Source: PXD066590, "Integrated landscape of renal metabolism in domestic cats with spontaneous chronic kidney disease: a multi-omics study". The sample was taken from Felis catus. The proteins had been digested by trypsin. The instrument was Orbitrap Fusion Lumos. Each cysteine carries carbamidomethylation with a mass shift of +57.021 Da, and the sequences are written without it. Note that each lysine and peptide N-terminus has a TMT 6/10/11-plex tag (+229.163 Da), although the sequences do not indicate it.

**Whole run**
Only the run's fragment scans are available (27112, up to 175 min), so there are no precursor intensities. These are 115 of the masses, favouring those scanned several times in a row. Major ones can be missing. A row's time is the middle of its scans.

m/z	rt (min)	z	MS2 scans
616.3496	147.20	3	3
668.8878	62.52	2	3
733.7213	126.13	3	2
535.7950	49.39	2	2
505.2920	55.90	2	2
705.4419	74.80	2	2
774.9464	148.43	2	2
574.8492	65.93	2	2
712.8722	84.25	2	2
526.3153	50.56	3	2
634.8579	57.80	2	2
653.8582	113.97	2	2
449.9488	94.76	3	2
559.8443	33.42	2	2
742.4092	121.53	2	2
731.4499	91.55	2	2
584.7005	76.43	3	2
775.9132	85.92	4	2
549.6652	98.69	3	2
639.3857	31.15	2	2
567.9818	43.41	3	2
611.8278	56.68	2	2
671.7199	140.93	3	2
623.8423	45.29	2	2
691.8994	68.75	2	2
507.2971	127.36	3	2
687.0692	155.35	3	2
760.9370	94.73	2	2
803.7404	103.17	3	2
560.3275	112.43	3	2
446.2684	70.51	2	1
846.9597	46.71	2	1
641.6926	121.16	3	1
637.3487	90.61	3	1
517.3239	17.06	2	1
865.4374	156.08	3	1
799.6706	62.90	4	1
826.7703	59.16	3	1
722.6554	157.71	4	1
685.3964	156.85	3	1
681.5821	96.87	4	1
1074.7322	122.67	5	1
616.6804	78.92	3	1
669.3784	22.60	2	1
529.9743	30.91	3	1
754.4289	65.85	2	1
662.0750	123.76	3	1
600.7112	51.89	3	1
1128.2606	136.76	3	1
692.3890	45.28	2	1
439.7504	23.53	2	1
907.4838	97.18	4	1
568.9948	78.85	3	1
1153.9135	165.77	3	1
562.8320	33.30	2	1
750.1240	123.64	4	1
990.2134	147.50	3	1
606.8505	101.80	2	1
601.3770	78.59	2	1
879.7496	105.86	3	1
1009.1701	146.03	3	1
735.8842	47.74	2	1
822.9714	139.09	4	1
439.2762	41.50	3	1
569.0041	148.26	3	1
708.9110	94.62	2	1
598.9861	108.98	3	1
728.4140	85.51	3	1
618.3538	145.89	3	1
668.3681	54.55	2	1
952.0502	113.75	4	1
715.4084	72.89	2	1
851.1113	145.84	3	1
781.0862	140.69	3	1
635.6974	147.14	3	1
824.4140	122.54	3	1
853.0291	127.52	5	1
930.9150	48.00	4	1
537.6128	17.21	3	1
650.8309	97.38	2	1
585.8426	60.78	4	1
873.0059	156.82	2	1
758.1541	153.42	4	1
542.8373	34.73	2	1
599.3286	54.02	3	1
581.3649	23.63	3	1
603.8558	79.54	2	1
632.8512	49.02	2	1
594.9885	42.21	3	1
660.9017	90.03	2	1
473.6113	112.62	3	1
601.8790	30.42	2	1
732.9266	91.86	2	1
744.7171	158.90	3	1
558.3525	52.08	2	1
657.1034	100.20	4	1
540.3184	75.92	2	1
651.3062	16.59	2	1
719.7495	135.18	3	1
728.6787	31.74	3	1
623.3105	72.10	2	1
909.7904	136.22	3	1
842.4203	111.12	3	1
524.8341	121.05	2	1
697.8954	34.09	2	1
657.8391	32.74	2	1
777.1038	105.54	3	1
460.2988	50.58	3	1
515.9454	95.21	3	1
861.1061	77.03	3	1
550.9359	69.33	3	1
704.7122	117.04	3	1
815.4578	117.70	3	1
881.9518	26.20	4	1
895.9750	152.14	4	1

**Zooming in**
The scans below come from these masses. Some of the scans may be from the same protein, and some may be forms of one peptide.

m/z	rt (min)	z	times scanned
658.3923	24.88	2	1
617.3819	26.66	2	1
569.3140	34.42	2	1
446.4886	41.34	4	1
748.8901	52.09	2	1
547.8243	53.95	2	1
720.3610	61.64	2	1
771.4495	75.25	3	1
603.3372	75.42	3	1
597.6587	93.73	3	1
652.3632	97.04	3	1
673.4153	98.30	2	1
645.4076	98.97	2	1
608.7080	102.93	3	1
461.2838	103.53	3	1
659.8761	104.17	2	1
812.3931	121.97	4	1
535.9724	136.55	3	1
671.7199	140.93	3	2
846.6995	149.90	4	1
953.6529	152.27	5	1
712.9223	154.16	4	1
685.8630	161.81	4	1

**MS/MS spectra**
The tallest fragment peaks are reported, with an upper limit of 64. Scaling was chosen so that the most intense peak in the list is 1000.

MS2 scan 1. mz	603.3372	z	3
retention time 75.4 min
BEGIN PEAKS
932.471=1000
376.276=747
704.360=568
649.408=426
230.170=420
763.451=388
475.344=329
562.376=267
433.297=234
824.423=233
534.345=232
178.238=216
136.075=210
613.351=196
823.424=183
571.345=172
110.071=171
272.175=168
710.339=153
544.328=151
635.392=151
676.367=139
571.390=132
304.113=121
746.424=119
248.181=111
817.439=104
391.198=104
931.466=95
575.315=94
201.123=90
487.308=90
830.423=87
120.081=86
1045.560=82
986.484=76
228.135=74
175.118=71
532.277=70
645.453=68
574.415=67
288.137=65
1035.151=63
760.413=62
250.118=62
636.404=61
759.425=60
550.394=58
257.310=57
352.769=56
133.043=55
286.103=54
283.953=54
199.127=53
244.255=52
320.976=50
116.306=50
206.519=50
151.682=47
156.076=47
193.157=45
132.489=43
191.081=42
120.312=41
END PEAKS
Peak assignments:
376.276  y1+
475.344  y2+
562.376  y3+
649.408  y4+
763.451  y5+
487.308  b3+
544.328  b4+
704.360  b5+
817.439  b6+
932.471  b7+
1045.560  b8+
746.424  y5-NH3+
676.367  a5+
228.135  internal IN
133.043  imm(C(cam))
230.170  whole tag
Hits:
* VASGCLDINSSVK (0.99)
Source protein: Propionyl-CoA carboxylase beta chain, mitochondrial (PCCB, A0ABI7ZI80)

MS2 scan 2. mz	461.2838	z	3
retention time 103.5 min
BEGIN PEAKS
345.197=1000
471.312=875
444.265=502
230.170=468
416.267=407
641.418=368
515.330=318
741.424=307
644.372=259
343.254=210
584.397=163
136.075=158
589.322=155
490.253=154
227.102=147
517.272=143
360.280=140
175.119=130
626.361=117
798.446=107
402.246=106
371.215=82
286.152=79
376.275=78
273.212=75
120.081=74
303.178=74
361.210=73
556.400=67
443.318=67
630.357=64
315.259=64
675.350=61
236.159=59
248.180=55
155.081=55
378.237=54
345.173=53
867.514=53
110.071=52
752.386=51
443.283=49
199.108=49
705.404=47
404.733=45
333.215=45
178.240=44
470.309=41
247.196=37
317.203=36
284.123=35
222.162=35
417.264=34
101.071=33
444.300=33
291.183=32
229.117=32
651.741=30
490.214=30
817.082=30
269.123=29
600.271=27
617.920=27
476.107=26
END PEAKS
Peak assignments:
175.119  y1+
303.178  y2+
515.330  y4+
644.372  y5+
741.424  y6+
371.215  y6++
798.446  y7+
343.254  b1+
471.312  b2+
584.397  b3+
641.418  b4+
867.514  b6+
286.152  y2-NH3+
626.361  y5-H2O+
315.259  a1+
443.318  a2+
556.400  a3+
155.081  internal GP
199.108  internal PE-CO
227.102  internal PE
229.117  internal EV
284.123  internal GPE
101.071  imm(Q)
230.170  whole tag
Hits:
* LQLGPEVLQR (0.99)
Source protein: Alpha-methylacyl-CoA racemase (SLC45A2, A0ABI7Y157)

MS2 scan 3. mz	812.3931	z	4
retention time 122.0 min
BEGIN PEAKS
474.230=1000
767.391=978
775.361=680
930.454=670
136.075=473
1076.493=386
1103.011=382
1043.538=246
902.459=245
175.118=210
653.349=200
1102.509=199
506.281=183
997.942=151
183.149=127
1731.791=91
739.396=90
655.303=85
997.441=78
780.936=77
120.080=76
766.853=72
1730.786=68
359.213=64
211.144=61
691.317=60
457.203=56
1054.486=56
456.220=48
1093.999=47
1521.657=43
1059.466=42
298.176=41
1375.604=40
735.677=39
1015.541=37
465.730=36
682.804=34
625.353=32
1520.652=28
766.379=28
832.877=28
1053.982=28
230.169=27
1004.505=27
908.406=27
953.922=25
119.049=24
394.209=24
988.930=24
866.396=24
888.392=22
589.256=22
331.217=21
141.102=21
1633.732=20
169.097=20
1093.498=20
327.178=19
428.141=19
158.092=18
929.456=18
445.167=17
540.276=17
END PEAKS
Peak assignments:
175.118  y1+
474.230  y4+
589.256  y5+
691.317  y11++
775.361  y13++
832.877  y14++
953.922  y16++
997.441  y17++
1053.982  y18++
1102.509  y19++
359.213  b1+
506.281  b2+
653.349  b3+
767.391  b4+
930.454  b5+
1043.538  b6+
158.092  y1-NH3+
456.220  y4-H2O+
457.203  y4-NH3+
682.804  y11-NH3++
766.853  y13-NH3++
888.392  y15-NH3++
988.930  y17-NH3++
1093.498  y19-H2O++
1093.999  y19-NH3++
331.217  a1+
625.353  a3+
739.396  a4+
902.459  a5+
1015.541  a6+
141.102  internal PA-CO
169.097  internal PA
183.149  internal LP-CO
211.144  internal LP
298.176  internal PLS
445.167  internal SNQD
540.276  internal PLSNQ
655.303  internal PLSNQD
120.080  imm(F)
136.075  imm(Y)
230.169  whole tag
997.942  y17++ 13C
1054.486  y18++ 13C
1103.011  y19++ 13C
Hits:
* EFFNYLPLSNQDPAPIRECHDPSDR (0.99)
Source protein: Propionyl-CoA carboxylase beta chain, mitochondrial (PCCB, A0ABI7ZI80)

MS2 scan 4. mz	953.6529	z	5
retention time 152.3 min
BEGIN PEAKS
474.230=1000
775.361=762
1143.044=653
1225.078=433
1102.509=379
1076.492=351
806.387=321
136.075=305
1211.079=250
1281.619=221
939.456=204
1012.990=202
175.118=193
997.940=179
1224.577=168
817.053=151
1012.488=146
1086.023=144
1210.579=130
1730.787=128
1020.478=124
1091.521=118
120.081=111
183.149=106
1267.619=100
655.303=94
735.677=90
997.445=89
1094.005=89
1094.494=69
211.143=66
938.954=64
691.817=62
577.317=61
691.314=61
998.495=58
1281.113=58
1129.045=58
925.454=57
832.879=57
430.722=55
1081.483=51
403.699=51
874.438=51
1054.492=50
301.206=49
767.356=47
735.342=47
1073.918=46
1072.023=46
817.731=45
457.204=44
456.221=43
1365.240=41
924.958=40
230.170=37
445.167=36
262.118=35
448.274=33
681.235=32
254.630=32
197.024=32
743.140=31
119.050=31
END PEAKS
Compared with scan 3, the neutral mass is about 1517.68 Da heavier. The peaks in common include that scan's y1+, y4+, y11++, y13++, y14++, y17++ and y19++.
Peak assignments:
175.118  y1+
474.230  y4+
691.314  y11++
775.361  y13++
832.879  y14++
997.445  y17++
1102.509  y19++
735.342  y19+++
301.206  b1+
448.274  b2+
577.317  b3+
806.387  b5+
1020.478  b7+
1091.521  b8+
874.438  b13++
938.954  b14++
1012.488  b15++
1086.023  b16++
1143.044  b17++
1224.577  b18++
1281.113  b19++
456.221  y4-H2O+
457.204  y4-NH3+
1094.005  y19-NH3++
183.149  internal LP-CO
211.143  internal LP
262.118  internal FN
445.167  internal SNQD
655.303  internal PLSNQD
120.081  imm(F)
136.075  imm(Y)
230.170  whole tag
691.817  y11++ 13C
735.677  y19+++ 13C
997.940  y17++ 13C
1012.990  b15++ 13C
1225.078  b18++ 13C
Hits:
* AFQ[+0.9840]NDVDALCNLREFFNYLPLSNQDPAPIRECHDPSDR (0.85)
* AFQN[+0.9840]DVDALCNLREFFNYLPLSNQDPAPIRECHDPSDR (0.10)
Source protein: Propionyl-CoA carboxylase beta chain, mitochondrial (PCCB, A0ABI7ZI80)

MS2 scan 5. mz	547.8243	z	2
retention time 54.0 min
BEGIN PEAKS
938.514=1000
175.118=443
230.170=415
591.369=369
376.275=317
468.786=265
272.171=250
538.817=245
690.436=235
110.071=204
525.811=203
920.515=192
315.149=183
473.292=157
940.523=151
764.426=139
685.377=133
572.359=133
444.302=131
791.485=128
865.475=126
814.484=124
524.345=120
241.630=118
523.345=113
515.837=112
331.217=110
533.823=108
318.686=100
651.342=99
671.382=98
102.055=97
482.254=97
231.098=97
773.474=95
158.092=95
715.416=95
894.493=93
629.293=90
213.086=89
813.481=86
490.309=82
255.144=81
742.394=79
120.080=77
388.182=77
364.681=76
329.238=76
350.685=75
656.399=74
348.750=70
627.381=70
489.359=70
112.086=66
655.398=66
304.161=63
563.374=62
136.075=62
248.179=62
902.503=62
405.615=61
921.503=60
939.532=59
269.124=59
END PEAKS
Peak assignments:
175.118  y1+
304.161  y2+
651.342  y5+
764.426  y6+
331.217  b1+
444.302  b2+
591.369  b3+
690.436  b4+
791.485  b5+
920.515  b6+
158.092  y1-NH3+
388.182  y3-NH3+
773.474  b5-H2O+
563.374  a3+
538.817  precursor-H2O++
102.055  imm(E)
112.086  imm(R-NH3)
120.080  imm(F)
230.170  whole tag
Hits:
* TLFVTER (0.98)
Source protein: Sidoreflexin (SFXN5, A0ABI7XKP7)

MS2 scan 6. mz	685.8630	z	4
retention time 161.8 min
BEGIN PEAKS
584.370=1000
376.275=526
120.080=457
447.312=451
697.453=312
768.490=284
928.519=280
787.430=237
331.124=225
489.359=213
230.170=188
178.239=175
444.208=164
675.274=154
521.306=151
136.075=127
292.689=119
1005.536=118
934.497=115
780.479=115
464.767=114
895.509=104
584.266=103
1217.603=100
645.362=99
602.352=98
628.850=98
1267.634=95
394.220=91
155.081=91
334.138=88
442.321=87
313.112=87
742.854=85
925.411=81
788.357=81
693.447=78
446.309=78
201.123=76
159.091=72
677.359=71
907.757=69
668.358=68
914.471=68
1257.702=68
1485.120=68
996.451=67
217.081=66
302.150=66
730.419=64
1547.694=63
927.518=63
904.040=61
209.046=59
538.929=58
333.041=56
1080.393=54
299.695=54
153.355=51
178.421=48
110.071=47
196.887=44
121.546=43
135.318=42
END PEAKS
Peak assignments:
376.275  y1+
489.359  y2+
693.447  y4+
780.479  y5+
895.509  y6+
442.321  b2+
602.352  b3+
730.419  b4+
787.430  b5+
934.497  b6+
1005.536  b7+
1267.634  b9+
302.150  internal PGF
334.138  internal AFD
120.080  imm(F)
136.075  imm(Y)
230.170  whole tag
Hits:
* VLCQGFAFDIPGFYDSGFLK isolated at M+1 (0.99)
Source protein: N-ribosyldihydronicotinamide:quinone dehydrogenase 2 (NQO2, A0ABI7XSZ0)

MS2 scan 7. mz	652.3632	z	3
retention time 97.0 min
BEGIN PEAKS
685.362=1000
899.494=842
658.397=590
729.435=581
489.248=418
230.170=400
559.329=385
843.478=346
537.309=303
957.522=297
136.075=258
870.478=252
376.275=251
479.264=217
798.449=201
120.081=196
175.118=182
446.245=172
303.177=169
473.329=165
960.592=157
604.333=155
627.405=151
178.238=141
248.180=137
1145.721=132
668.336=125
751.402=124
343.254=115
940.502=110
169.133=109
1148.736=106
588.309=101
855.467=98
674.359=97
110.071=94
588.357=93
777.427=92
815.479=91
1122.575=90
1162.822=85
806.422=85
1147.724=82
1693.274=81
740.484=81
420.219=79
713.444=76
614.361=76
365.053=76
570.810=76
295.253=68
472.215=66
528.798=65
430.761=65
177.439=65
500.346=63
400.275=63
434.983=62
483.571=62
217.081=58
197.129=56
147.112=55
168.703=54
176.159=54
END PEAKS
Peak assignments:
175.118  y1+
303.177  y2+
588.309  y5+
685.362  y6+
798.449  y7+
899.494  y8+
446.245  b2+
559.329  b3+
658.397  b4+
729.435  b5+
843.478  b6+
957.522  b7+
472.215  y4-NH3+
668.336  y6-NH3+
940.502  b7-NH3+
815.479  a6+
169.133  internal PV-CO
197.129  internal PV
230.170  whole tag
Hits:
* SELVANNVTLPVGEQR (0.99)
Source protein: Thymopoietin (TMPO, A0ABI7Z763)

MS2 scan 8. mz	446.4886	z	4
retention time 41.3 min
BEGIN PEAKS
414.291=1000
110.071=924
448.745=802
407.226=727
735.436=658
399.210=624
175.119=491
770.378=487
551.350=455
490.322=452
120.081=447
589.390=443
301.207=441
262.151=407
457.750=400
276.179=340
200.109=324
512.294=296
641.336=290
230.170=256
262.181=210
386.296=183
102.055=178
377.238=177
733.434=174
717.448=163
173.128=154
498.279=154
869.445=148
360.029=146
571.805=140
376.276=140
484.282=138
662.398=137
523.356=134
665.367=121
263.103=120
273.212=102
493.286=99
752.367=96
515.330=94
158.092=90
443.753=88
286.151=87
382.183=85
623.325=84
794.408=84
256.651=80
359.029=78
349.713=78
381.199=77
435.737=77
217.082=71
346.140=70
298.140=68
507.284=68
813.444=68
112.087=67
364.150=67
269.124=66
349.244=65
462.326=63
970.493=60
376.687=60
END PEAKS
Peak assignments:
175.119  y1+
262.151  y2+
399.210  y3+
200.109  y3++
512.294  y4+
256.651  y4++
641.336  y5+
770.378  y6+
869.445  y7+
970.493  y8+
301.207  b1+
414.291  b2+
551.350  b3+
276.179  b3++
349.713  b4++
813.444  b5+
407.226  b5++
457.750  b6++
507.284  b7++
571.805  b8++
158.092  y1-NH3+
381.199  y3-H2O+
382.183  y3-NH3+
623.325  y5-H2O+
752.367  y6-H2O+
376.687  y6-H2O++
448.745  b6-H2O++
498.279  b7-H2O++
273.212  a1+
386.296  a2+
523.356  a3+
217.082  internal DT
263.103  internal FD
346.140  internal FDT-H2O
364.150  internal FDT
102.055  imm(E)
110.071  imm(H)
112.087  imm(R-NH3)
120.081  imm(F)
230.170  whole tag
Hits:
* ALHFDTVEEIHSR (0.99)
Source protein: Serpin domain-containing protein (SERPINB1, A0ABI7ZJH1)

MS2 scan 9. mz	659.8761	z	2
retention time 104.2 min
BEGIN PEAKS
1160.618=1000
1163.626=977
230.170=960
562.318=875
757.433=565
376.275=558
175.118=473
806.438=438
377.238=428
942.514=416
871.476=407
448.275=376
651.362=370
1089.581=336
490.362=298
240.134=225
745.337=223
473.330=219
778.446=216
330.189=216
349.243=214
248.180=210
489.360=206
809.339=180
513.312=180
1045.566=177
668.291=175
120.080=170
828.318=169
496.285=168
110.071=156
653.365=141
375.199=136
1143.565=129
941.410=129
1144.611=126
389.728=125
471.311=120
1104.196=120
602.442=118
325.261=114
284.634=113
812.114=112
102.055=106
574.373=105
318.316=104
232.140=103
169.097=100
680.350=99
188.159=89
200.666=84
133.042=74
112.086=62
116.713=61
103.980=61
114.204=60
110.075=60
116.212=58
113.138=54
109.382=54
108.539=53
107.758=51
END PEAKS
Peak assignments:
175.118  y1+
513.312  y5+
757.433  y7+
871.476  y8+
942.514  y9+
377.238  b1+
448.275  b2+
562.318  b3+
806.438  b5+
1045.566  b8+
496.285  y5-NH3+
349.243  a1+
778.446  a5+
651.362  precursor-NH3++
240.134  internal PAA
112.086  imm(R-NH3)
120.080  imm(F)
230.170  whole tag
Hits:
* FANPFPAAVR (0.99)
Source protein: Propionyl-CoA carboxylase beta chain, mitochondrial (PCCB, A0ABI7ZI80)

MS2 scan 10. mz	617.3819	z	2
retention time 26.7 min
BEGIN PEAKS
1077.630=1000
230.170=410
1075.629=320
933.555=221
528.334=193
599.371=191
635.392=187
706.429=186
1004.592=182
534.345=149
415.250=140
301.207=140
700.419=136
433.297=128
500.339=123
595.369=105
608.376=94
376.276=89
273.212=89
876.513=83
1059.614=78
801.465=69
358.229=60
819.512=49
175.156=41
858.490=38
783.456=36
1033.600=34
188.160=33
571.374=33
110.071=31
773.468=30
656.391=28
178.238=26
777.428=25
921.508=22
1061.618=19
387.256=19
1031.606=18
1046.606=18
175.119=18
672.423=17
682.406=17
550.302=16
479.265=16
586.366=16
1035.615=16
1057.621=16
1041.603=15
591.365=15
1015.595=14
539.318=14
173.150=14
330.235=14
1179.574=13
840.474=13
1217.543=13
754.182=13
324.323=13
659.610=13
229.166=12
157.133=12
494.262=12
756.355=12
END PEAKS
Peak assignments:
376.276  y1+
433.297  y2+
534.345  y3+
635.392  y4+
706.429  y5+
819.512  y6+
933.555  y8+
301.207  b1+
358.229  b2+
415.250  b3+
528.334  b4+
599.371  b5+
700.419  b6+
801.465  b7+
858.490  b8+
682.406  b6-H2O+
783.456  b7-H2O+
840.474  b8-H2O+
273.212  a1+
330.235  a2+
387.256  a3+
500.339  a4+
571.374  a5+
672.423  a6+
773.468  a7+
608.376  precursor-H2O++
230.170  whole tag
Hits:
* AGGLATTGK (0.99)
Source protein: Fructose-1,6-bisphosphatase 1 (FBP1, A0ABI7WF20)

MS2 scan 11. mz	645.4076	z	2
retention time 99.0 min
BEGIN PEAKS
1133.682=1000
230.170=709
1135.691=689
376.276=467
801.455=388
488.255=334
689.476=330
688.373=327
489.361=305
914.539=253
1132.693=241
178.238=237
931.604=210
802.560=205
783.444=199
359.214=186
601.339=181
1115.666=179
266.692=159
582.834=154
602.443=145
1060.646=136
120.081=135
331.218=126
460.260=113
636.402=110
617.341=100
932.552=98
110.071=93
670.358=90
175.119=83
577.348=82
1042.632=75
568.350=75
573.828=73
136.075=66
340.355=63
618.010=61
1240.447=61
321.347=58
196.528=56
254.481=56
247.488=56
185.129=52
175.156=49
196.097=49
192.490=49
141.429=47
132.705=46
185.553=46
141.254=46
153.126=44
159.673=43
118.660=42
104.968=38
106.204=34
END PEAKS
Peak assignments:
376.276  y1+
489.361  y2+
602.443  y3+
689.476  y4+
802.560  y5+
931.604  y6+
359.214  b1+
488.255  b2+
601.339  b3+
688.373  b4+
801.455  b5+
914.539  b6+
670.358  b4-H2O+
783.444  b5-H2O+
331.218  a1+
460.260  a2+
636.402  precursor-H2O++
230.170  whole tag
Hits:
* EELSLLK (0.65)

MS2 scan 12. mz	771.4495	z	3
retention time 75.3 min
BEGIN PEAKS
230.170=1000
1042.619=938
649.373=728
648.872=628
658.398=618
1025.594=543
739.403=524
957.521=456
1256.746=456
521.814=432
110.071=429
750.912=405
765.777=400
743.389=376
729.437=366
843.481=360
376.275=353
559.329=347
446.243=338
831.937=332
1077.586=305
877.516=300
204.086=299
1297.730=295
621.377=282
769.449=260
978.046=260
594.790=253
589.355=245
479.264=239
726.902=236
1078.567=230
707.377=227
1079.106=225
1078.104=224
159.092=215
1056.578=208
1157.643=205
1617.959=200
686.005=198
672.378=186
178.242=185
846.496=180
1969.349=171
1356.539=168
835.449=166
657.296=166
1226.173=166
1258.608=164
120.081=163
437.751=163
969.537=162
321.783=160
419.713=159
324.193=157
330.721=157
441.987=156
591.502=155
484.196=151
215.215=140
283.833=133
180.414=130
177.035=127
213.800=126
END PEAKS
Against scan 7, the neutral mass is about 357.26 Da heavier. The peaks in common include scan 7's b2+, b3+, b4+, b5+, b6+ and b7+. Moved by the same mass: scan 7's y6+ to 1042.619 (y7+ here), y8+ to 1256.746 (y9+ here).
Peak assignments:
376.275  y1+
330.721  y3++
846.496  y5+
1042.619  y7+
521.814  y7++
1256.746  y9+
877.516  y14++
446.243  b2+
559.329  b3+
658.398  b4+
729.437  b5+
843.481  b6+
957.521  b7+
1056.578  b8+
1157.643  b9+
1025.594  y7-NH3+
765.777  precursor-NH3+++
230.170  whole tag
Hits:
* SELVANNVTLPVGEQRK (0.99)
Source protein: Thymopoietin (TMPO, A0ABI7Z763)

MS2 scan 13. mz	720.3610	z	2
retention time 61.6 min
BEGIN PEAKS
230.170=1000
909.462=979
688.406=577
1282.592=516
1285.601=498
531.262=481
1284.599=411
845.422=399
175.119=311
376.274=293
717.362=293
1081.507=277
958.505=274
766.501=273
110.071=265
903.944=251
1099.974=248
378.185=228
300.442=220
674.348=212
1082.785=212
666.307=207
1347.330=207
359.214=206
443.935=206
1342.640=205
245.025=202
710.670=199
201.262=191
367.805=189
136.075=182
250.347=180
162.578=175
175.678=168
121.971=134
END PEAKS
Peak assignments:
175.119  y1+
909.462  y7+
1081.507  y9+
359.214  b1+
531.262  b3+
717.362  b5+
845.422  b6+
958.505  b7+
230.170  whole tag
Hits:
* EGDSVQLFCR (0.99)
Source protein: Ig-like domain-containing protein (BCAM, A0ABI7Y6U1)

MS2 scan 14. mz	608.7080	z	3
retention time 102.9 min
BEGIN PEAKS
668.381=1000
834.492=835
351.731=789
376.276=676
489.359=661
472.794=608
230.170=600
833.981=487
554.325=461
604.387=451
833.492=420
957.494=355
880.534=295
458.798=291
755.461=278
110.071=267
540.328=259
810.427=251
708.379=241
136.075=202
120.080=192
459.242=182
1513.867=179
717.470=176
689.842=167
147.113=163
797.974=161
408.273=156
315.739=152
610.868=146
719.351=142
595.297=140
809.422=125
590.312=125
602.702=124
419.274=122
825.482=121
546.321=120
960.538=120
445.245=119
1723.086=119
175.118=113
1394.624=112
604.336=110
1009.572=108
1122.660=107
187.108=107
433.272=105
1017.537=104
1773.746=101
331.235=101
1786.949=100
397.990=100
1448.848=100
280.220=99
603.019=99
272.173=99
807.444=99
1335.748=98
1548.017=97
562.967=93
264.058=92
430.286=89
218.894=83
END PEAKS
Peak assignments:
376.276  y1+
489.359  y2+
604.387  y3+
717.470  y4+
880.534  y5+
1009.572  y6+
1122.660  y7+
351.731  b2++
408.273  b3++
472.794  b4++
554.325  b5++
610.868  b6++
1335.748  b7+
668.381  b7++
1448.848  b8+
602.702  precursor-H2O+++
136.075  imm(Y)
230.170  whole tag
Hits:
* KDLEYLDLK (0.99)
Source protein: Pleckstrin homology domain containing A7 (PLEKHA5, A0ABI7XND1)

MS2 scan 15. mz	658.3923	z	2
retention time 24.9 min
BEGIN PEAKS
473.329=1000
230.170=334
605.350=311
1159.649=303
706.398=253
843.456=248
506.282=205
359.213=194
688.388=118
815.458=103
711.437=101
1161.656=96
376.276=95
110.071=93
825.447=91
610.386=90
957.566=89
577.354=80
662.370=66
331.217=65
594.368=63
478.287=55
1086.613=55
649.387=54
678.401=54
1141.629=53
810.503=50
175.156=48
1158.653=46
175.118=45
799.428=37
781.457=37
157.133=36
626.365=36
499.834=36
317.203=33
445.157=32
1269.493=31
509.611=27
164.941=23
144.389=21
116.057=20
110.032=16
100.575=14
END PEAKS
Peak assignments:
376.276  y1+
473.329  y2+
610.386  y3+
711.437  y4+
810.503  y5+
957.566  y6+
359.213  b1+
506.282  b2+
605.350  b3+
706.398  b4+
843.456  b5+
688.388  b4-H2O+
825.447  b5-H2O+
331.217  a1+
478.287  a2+
577.354  a3+
678.401  a4+
815.458  a5+
649.387  precursor-H2O++
110.071  imm(H)
230.170  whole tag
Hits:
* EFVTHPK (0.99)
Source protein: Cytosol aminopeptidase (LAP3, A0ABI7ZFA4)

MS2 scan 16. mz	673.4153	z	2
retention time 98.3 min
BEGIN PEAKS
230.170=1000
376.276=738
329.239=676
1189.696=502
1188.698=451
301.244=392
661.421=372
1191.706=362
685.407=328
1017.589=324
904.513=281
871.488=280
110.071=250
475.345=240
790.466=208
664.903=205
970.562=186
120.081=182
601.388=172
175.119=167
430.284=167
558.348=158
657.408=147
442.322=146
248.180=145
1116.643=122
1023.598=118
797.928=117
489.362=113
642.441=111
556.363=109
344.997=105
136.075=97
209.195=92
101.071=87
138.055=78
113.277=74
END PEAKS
Peak assignments:
376.276  y1+
475.345  y2+
661.421  y3+
790.466  y4+
904.513  y5+
1017.589  y6+
329.239  b1+
442.322  b2+
556.363  b3+
685.407  b4+
871.488  b5+
970.562  b6+
301.244  a1+
657.408  a4+
664.903  precursor-NH3++
230.170  whole tag
Hits:
* VINEWVK (0.99)
Source protein: Serpin domain-containing protein (SERPINB1, A0ABI7ZJH1)

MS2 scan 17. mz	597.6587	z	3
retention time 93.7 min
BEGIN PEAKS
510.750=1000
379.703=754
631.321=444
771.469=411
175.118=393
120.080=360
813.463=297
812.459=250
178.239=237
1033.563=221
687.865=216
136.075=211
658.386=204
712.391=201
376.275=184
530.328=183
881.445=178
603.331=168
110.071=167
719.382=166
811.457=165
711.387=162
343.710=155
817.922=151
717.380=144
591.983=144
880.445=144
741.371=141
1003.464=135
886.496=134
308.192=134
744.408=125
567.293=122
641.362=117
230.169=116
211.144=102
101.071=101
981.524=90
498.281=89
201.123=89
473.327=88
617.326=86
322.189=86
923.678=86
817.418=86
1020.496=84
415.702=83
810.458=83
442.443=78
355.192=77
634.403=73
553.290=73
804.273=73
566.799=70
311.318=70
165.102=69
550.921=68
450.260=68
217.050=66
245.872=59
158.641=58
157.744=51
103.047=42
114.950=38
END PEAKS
Peak assignments:
175.118  y1+
530.328  y4+
658.386  y5+
771.469  y6+
886.496  y7+
1033.563  y8+
322.189  b3++
379.703  b4++
1020.496  b6+
510.750  b6++
567.293  b7++
631.321  b8++
687.865  b9++
744.408  b10++
641.362  y5-NH3+
498.281  b2-NH3+
741.371  b4-NH3+
1003.464  b6-NH3+
591.983  precursor-NH3+++
101.071  imm(Q)
120.080  imm(F)
230.169  whole tag
Hits:
* REQDFDLQLLER (0.99)
Source protein: Pleckstrin homology domain containing A7 (PLEKHA5, A0ABI7XND1)
Looks chimeric with: LEMNYVVGGVVSHR [z=3] - y7+ 711.387, b4+ 717.380, y8+ 810.458, b5+ 880.445

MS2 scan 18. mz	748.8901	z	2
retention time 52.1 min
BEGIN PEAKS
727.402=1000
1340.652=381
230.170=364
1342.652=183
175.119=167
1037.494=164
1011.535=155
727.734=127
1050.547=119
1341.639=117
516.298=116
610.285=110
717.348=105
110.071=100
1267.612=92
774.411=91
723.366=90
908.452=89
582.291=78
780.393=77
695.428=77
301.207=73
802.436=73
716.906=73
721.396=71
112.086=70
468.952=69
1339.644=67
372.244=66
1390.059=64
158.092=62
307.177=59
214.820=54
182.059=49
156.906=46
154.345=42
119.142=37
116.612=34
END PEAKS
Peak assignments:
175.119  y1+
774.411  y7+
1050.547  y9+
610.285  b3+
723.366  b4+
780.393  b5+
908.452  b6+
1037.494  b7+
158.092  y1-NH3+
582.291  a3+
112.086  imm(R-NH3)
230.170  whole tag
Hits:
* GCYIGQELTAR (0.99)
Source protein: CAF17 C-terminal domain-containing protein (IBA57, A0ABI7ZZ04)

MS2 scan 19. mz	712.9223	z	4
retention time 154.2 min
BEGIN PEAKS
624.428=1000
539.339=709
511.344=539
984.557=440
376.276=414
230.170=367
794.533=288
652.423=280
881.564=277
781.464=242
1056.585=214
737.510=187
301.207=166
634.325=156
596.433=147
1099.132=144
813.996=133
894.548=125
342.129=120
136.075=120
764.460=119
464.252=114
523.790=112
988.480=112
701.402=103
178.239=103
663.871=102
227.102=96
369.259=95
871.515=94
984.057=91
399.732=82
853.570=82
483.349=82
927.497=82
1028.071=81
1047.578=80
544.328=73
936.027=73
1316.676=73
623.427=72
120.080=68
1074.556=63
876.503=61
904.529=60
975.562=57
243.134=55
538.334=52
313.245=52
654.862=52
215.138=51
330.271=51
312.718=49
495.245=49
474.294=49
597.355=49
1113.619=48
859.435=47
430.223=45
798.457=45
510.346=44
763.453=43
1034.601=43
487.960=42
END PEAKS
Peak assignments:
376.276  y1+
539.339  y2+
652.423  y3+
781.464  y4+
894.548  y5+
764.460  y8++
813.996  y9++
871.515  y10++
936.027  y11++
984.557  y12++
1028.071  y13++
1056.585  y14++
301.207  b1+
511.344  b3+
624.428  b4+
737.510  b5+
794.533  b6+
881.564  b7+
904.529  b13++
1034.601  b15++
1099.132  b16++
763.453  y4-H2O+
1047.578  y14-H2O++
483.349  a3+
596.433  a4+
853.570  a7+
215.138  internal LE-CO
227.102  internal PE
243.134  internal LE
342.129  internal PED
701.402  internal EDVK
798.457  internal PEDVK
927.497  internal PEDVKE
120.080  imm(F)
136.075  imm(Y)
230.170  whole tag
Hits:
* APIILGSPEDVKEFLEIYK (0.99)
Source protein: Fructose-1,6-bisphosphatase 1 (FBP1, A0ABI7WF20)

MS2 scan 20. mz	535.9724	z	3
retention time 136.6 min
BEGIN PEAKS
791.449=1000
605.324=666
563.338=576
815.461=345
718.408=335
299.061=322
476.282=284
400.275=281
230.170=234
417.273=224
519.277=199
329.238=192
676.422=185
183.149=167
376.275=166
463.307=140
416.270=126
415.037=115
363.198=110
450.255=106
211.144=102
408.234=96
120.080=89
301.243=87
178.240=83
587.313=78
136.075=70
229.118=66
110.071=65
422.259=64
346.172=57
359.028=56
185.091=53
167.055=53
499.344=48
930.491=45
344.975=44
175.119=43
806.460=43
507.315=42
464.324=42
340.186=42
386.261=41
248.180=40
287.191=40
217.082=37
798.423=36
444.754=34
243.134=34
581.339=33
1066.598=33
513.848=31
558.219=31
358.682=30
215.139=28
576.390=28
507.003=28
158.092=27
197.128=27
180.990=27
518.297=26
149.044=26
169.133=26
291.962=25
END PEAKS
Peak assignments:
175.119  y1+
363.198  y3+
476.282  y4+
605.324  y5+
718.408  y6+
815.461  y7+
408.234  y7++
930.491  y8+
329.238  b1+
400.275  b2+
563.338  b3+
676.422  b4+
791.449  b5+
158.092  y1-NH3+
346.172  y3-NH3+
587.313  y5-H2O+
301.243  a1+
183.149  internal PL-CO
211.144  internal PL
215.139  internal LE-CO
229.118  internal LD
243.134  internal LE
340.186  internal PLE
136.075  imm(Y)
230.170  whole tag
Hits:
* VAYLDPLELSTR (0.99)
Source protein: Ig-like domain-containing protein (BCAM, A0ABI7Y6U1)

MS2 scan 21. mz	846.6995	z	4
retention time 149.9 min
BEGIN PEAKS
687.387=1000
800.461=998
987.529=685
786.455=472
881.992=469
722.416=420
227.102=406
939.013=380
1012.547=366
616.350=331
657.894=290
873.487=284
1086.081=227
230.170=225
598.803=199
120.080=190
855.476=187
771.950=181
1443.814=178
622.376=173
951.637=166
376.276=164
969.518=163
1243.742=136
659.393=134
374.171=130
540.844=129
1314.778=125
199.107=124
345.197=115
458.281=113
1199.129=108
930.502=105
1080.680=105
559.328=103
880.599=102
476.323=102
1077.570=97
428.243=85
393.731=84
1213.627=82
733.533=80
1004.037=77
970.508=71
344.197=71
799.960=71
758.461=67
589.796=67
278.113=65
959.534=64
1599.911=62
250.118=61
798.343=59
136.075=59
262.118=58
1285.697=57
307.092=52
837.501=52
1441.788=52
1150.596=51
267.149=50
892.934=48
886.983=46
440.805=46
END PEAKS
Peak assignments:
376.276  y1+
733.533  y2+
880.599  y3+
440.805  y3++
951.637  y4+
476.323  y4++
1080.680  y5+
540.844  y5++
1243.742  y6+
622.376  y6++
1314.778  y7+
657.894  y7++
1443.814  y8+
722.416  y8++
771.950  y9++
1599.911  y10+
800.461  y10++
881.992  y11++
939.013  y12++
1012.547  y13++
1086.081  y14++
1150.596  y15++
1199.129  y16++
345.197  b1+
458.281  b2+
559.328  b3+
616.350  b4+
687.387  b5+
786.455  b6+
873.487  b7+
987.529  b8+
1213.627  b10+
930.502  y12-NH3++
1004.037  y13-NH3++
1077.570  y14-NH3++
855.476  b7-H2O+
969.518  b8-H2O+
970.508  b8-NH3+
659.393  a5+
758.461  a6+
959.534  a8+
199.107  internal PE-CO
227.102  internal PE
250.118  internal NY-CO
262.118  internal FN
278.113  internal NY
374.171  internal PEF
798.343  internal PEFFNY
120.080  imm(F)
136.075  imm(Y)
230.170  whole tag
Hits:
* DITGAVSNPEFFNYGVEAYEAFKK (0.99)
Source protein: N-ribosyldihydronicotinamide:quinone dehydrogenase 2 (NQO2, A0ABI7XSZ0)

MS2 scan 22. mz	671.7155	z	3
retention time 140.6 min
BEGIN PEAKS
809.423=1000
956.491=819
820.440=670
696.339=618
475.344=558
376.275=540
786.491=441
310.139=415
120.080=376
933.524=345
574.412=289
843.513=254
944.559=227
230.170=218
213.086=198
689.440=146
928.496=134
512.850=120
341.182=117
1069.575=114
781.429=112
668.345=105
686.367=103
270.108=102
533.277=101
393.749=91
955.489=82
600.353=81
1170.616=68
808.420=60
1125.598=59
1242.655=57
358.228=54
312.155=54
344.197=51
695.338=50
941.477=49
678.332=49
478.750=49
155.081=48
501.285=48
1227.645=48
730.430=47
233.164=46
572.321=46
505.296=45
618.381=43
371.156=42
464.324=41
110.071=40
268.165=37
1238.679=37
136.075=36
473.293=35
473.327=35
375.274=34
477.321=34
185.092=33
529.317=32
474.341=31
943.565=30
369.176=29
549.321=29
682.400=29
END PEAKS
Peak assignments:
376.275  y1+
475.344  y2+
574.412  y3+
689.440  y4+
786.491  y5+
393.749  y5++
843.513  y6+
944.559  y7+
533.277  b3+
696.339  b4+
809.423  b5+
956.491  b6+
1069.575  b7+
1170.616  b8+
1227.645  b9+
678.332  b4-H2O+
668.345  a4+
781.429  a5+
928.496  a6+
155.081  internal GP
185.092  internal PD-CO
213.086  internal PD
270.108  internal GPD
312.155  internal PDV
369.176  internal GPDV
371.156  internal TGPD
120.080  imm(F)
136.075  imm(Y)
230.170  whole tag
Hits:
* DTSYLFITGPDVVK (0.99)
Source protein: Propionyl-CoA carboxylase beta chain, mitochondrial (PCCB, A0ABI7ZI80)

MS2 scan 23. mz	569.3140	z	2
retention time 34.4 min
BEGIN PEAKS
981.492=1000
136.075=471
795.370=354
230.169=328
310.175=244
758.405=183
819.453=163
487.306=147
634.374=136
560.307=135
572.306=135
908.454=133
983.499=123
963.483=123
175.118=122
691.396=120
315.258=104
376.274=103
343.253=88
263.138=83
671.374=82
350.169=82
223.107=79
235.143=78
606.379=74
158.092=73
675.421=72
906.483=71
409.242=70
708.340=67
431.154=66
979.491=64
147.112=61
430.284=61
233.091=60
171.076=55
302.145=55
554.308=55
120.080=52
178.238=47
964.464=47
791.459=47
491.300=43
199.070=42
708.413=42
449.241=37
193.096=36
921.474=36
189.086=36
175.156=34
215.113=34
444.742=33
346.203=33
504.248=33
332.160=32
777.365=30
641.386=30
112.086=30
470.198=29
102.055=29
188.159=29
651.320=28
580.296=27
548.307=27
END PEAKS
Peak assignments:
175.118  y1+
504.248  y5+
651.320  y6+
708.340  y7+
795.370  y8+
343.253  b1+
430.284  b2+
487.306  b3+
634.374  b4+
691.396  b5+
819.453  b6+
906.483  b7+
158.092  y1-NH3+
215.113  y2-NH3+
302.145  y3-NH3+
777.365  y8-H2O+
315.258  a1+
606.379  a4+
791.459  a6+
560.307  precursor-H2O++
112.086  imm(R-NH3)
120.080  imm(F)
230.169  whole tag
Hits:
* LSGFGQSGR (0.99)
Source protein: Alpha-methylacyl-CoA racemase (SLC45A2, A0ABI7Y157)

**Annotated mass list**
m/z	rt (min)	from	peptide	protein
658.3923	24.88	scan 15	EFVTHPK	LAP3
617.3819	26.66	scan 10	AGGLATTGK	FBP1
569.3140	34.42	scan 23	LSGFGQSGR	SLC45A2
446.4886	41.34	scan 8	ALHFDTVEEIHSR	SERPINB1
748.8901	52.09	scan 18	GCYIGQELTAR	IBA57
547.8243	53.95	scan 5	TLFVTER	SFXN5
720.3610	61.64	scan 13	EGDSVQLFCR	BCAM
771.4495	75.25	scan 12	SELVANNVTLPVGEQRK	TMPO
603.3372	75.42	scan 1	VASGCLDINSSVK	PCCB
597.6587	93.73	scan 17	REQDFDLQLLER	PLEKHA5
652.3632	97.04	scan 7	SELVANNVTLPVGEQR	TMPO
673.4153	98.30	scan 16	VINEWVK	SERPINB1
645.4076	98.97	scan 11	EELSLLK (uncertain)	-
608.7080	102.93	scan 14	KDLEYLDLK	PLEKHA5
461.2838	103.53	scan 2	LQLGPEVLQR	SLC45A2
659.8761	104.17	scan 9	FANPFPAAVR	PCCB
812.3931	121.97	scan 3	EFFNYLPLSNQDPAPIRECHDPSDR	PCCB
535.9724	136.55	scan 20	VAYLDPLELSTR	BCAM
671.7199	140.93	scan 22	DTSYLFITGPDVVK	PCCB
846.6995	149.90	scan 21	DITGAVSNPEFFNYGVEAYEAFKK	NQO2
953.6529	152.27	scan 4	AFQ[+0.9840]NDVDALCNLREFFNYLPLSNQDPAPIRECHDPSDR (site uncertain)	PCCB
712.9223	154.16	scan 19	APIILGSPEDVKEFLEIYK	FBP1
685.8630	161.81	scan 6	VLCQGFAFDIPGFYDSGFLK isolated at M+1	NQO2

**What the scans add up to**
- Scans 1, 3, 4, 9 and 22: 5 peptides of Propionyl-CoA carboxylase beta chain, mitochondrial (PCCB, A0ABI7ZI80). These scans cover residues 219-232, 260-297, 361-373 and 490-499 of its 539 residues.
- Scans 2 and 23: 2 peptides of Alpha-methylacyl-CoA racemase (SLC45A2, A0ABI7Y157). These scans cover residues 88-97 and 107-115 of its 362 residues.
- Scans 6 and 21: 2 peptides of N-ribosyldihydronicotinamide:quinone dehydrogenase 2 (NQO2, A0ABI7XSZ0). These scans cover residues 55-78 and 120-139 of its 231 residues.
- Scans 7 and 12: 2 peptides of Thymopoietin (TMPO, A0ABI7Z763). These scans cover residues 18-34 of its 422 residues.
- Scans 8 and 16: 2 peptides of Serpin domain-containing protein (SERPINB1, A0ABI7ZJH1). These scans cover residues 133-145 and 207-213 of its 469 residues.
- Scans 10 and 19: 2 peptides of Fructose-1,6-bisphosphatase 1 (FBP1, A0ABI7WF20). These scans cover residues 292-300 and 315-333 of its 338 residues.
- Scans 13 and 20: 2 peptides of Ig-like domain-containing protein (BCAM, A0ABI7Y6U1). These scans cover residues 276-285 and 351-362 of its 621 residues.
- Scans 14 and 17: 2 peptides of Pleckstrin homology domain containing A7 (PLEKHA5, A0ABI7XND1). These scans cover residues 708-716 and 1169-1180 of its 1344 residues.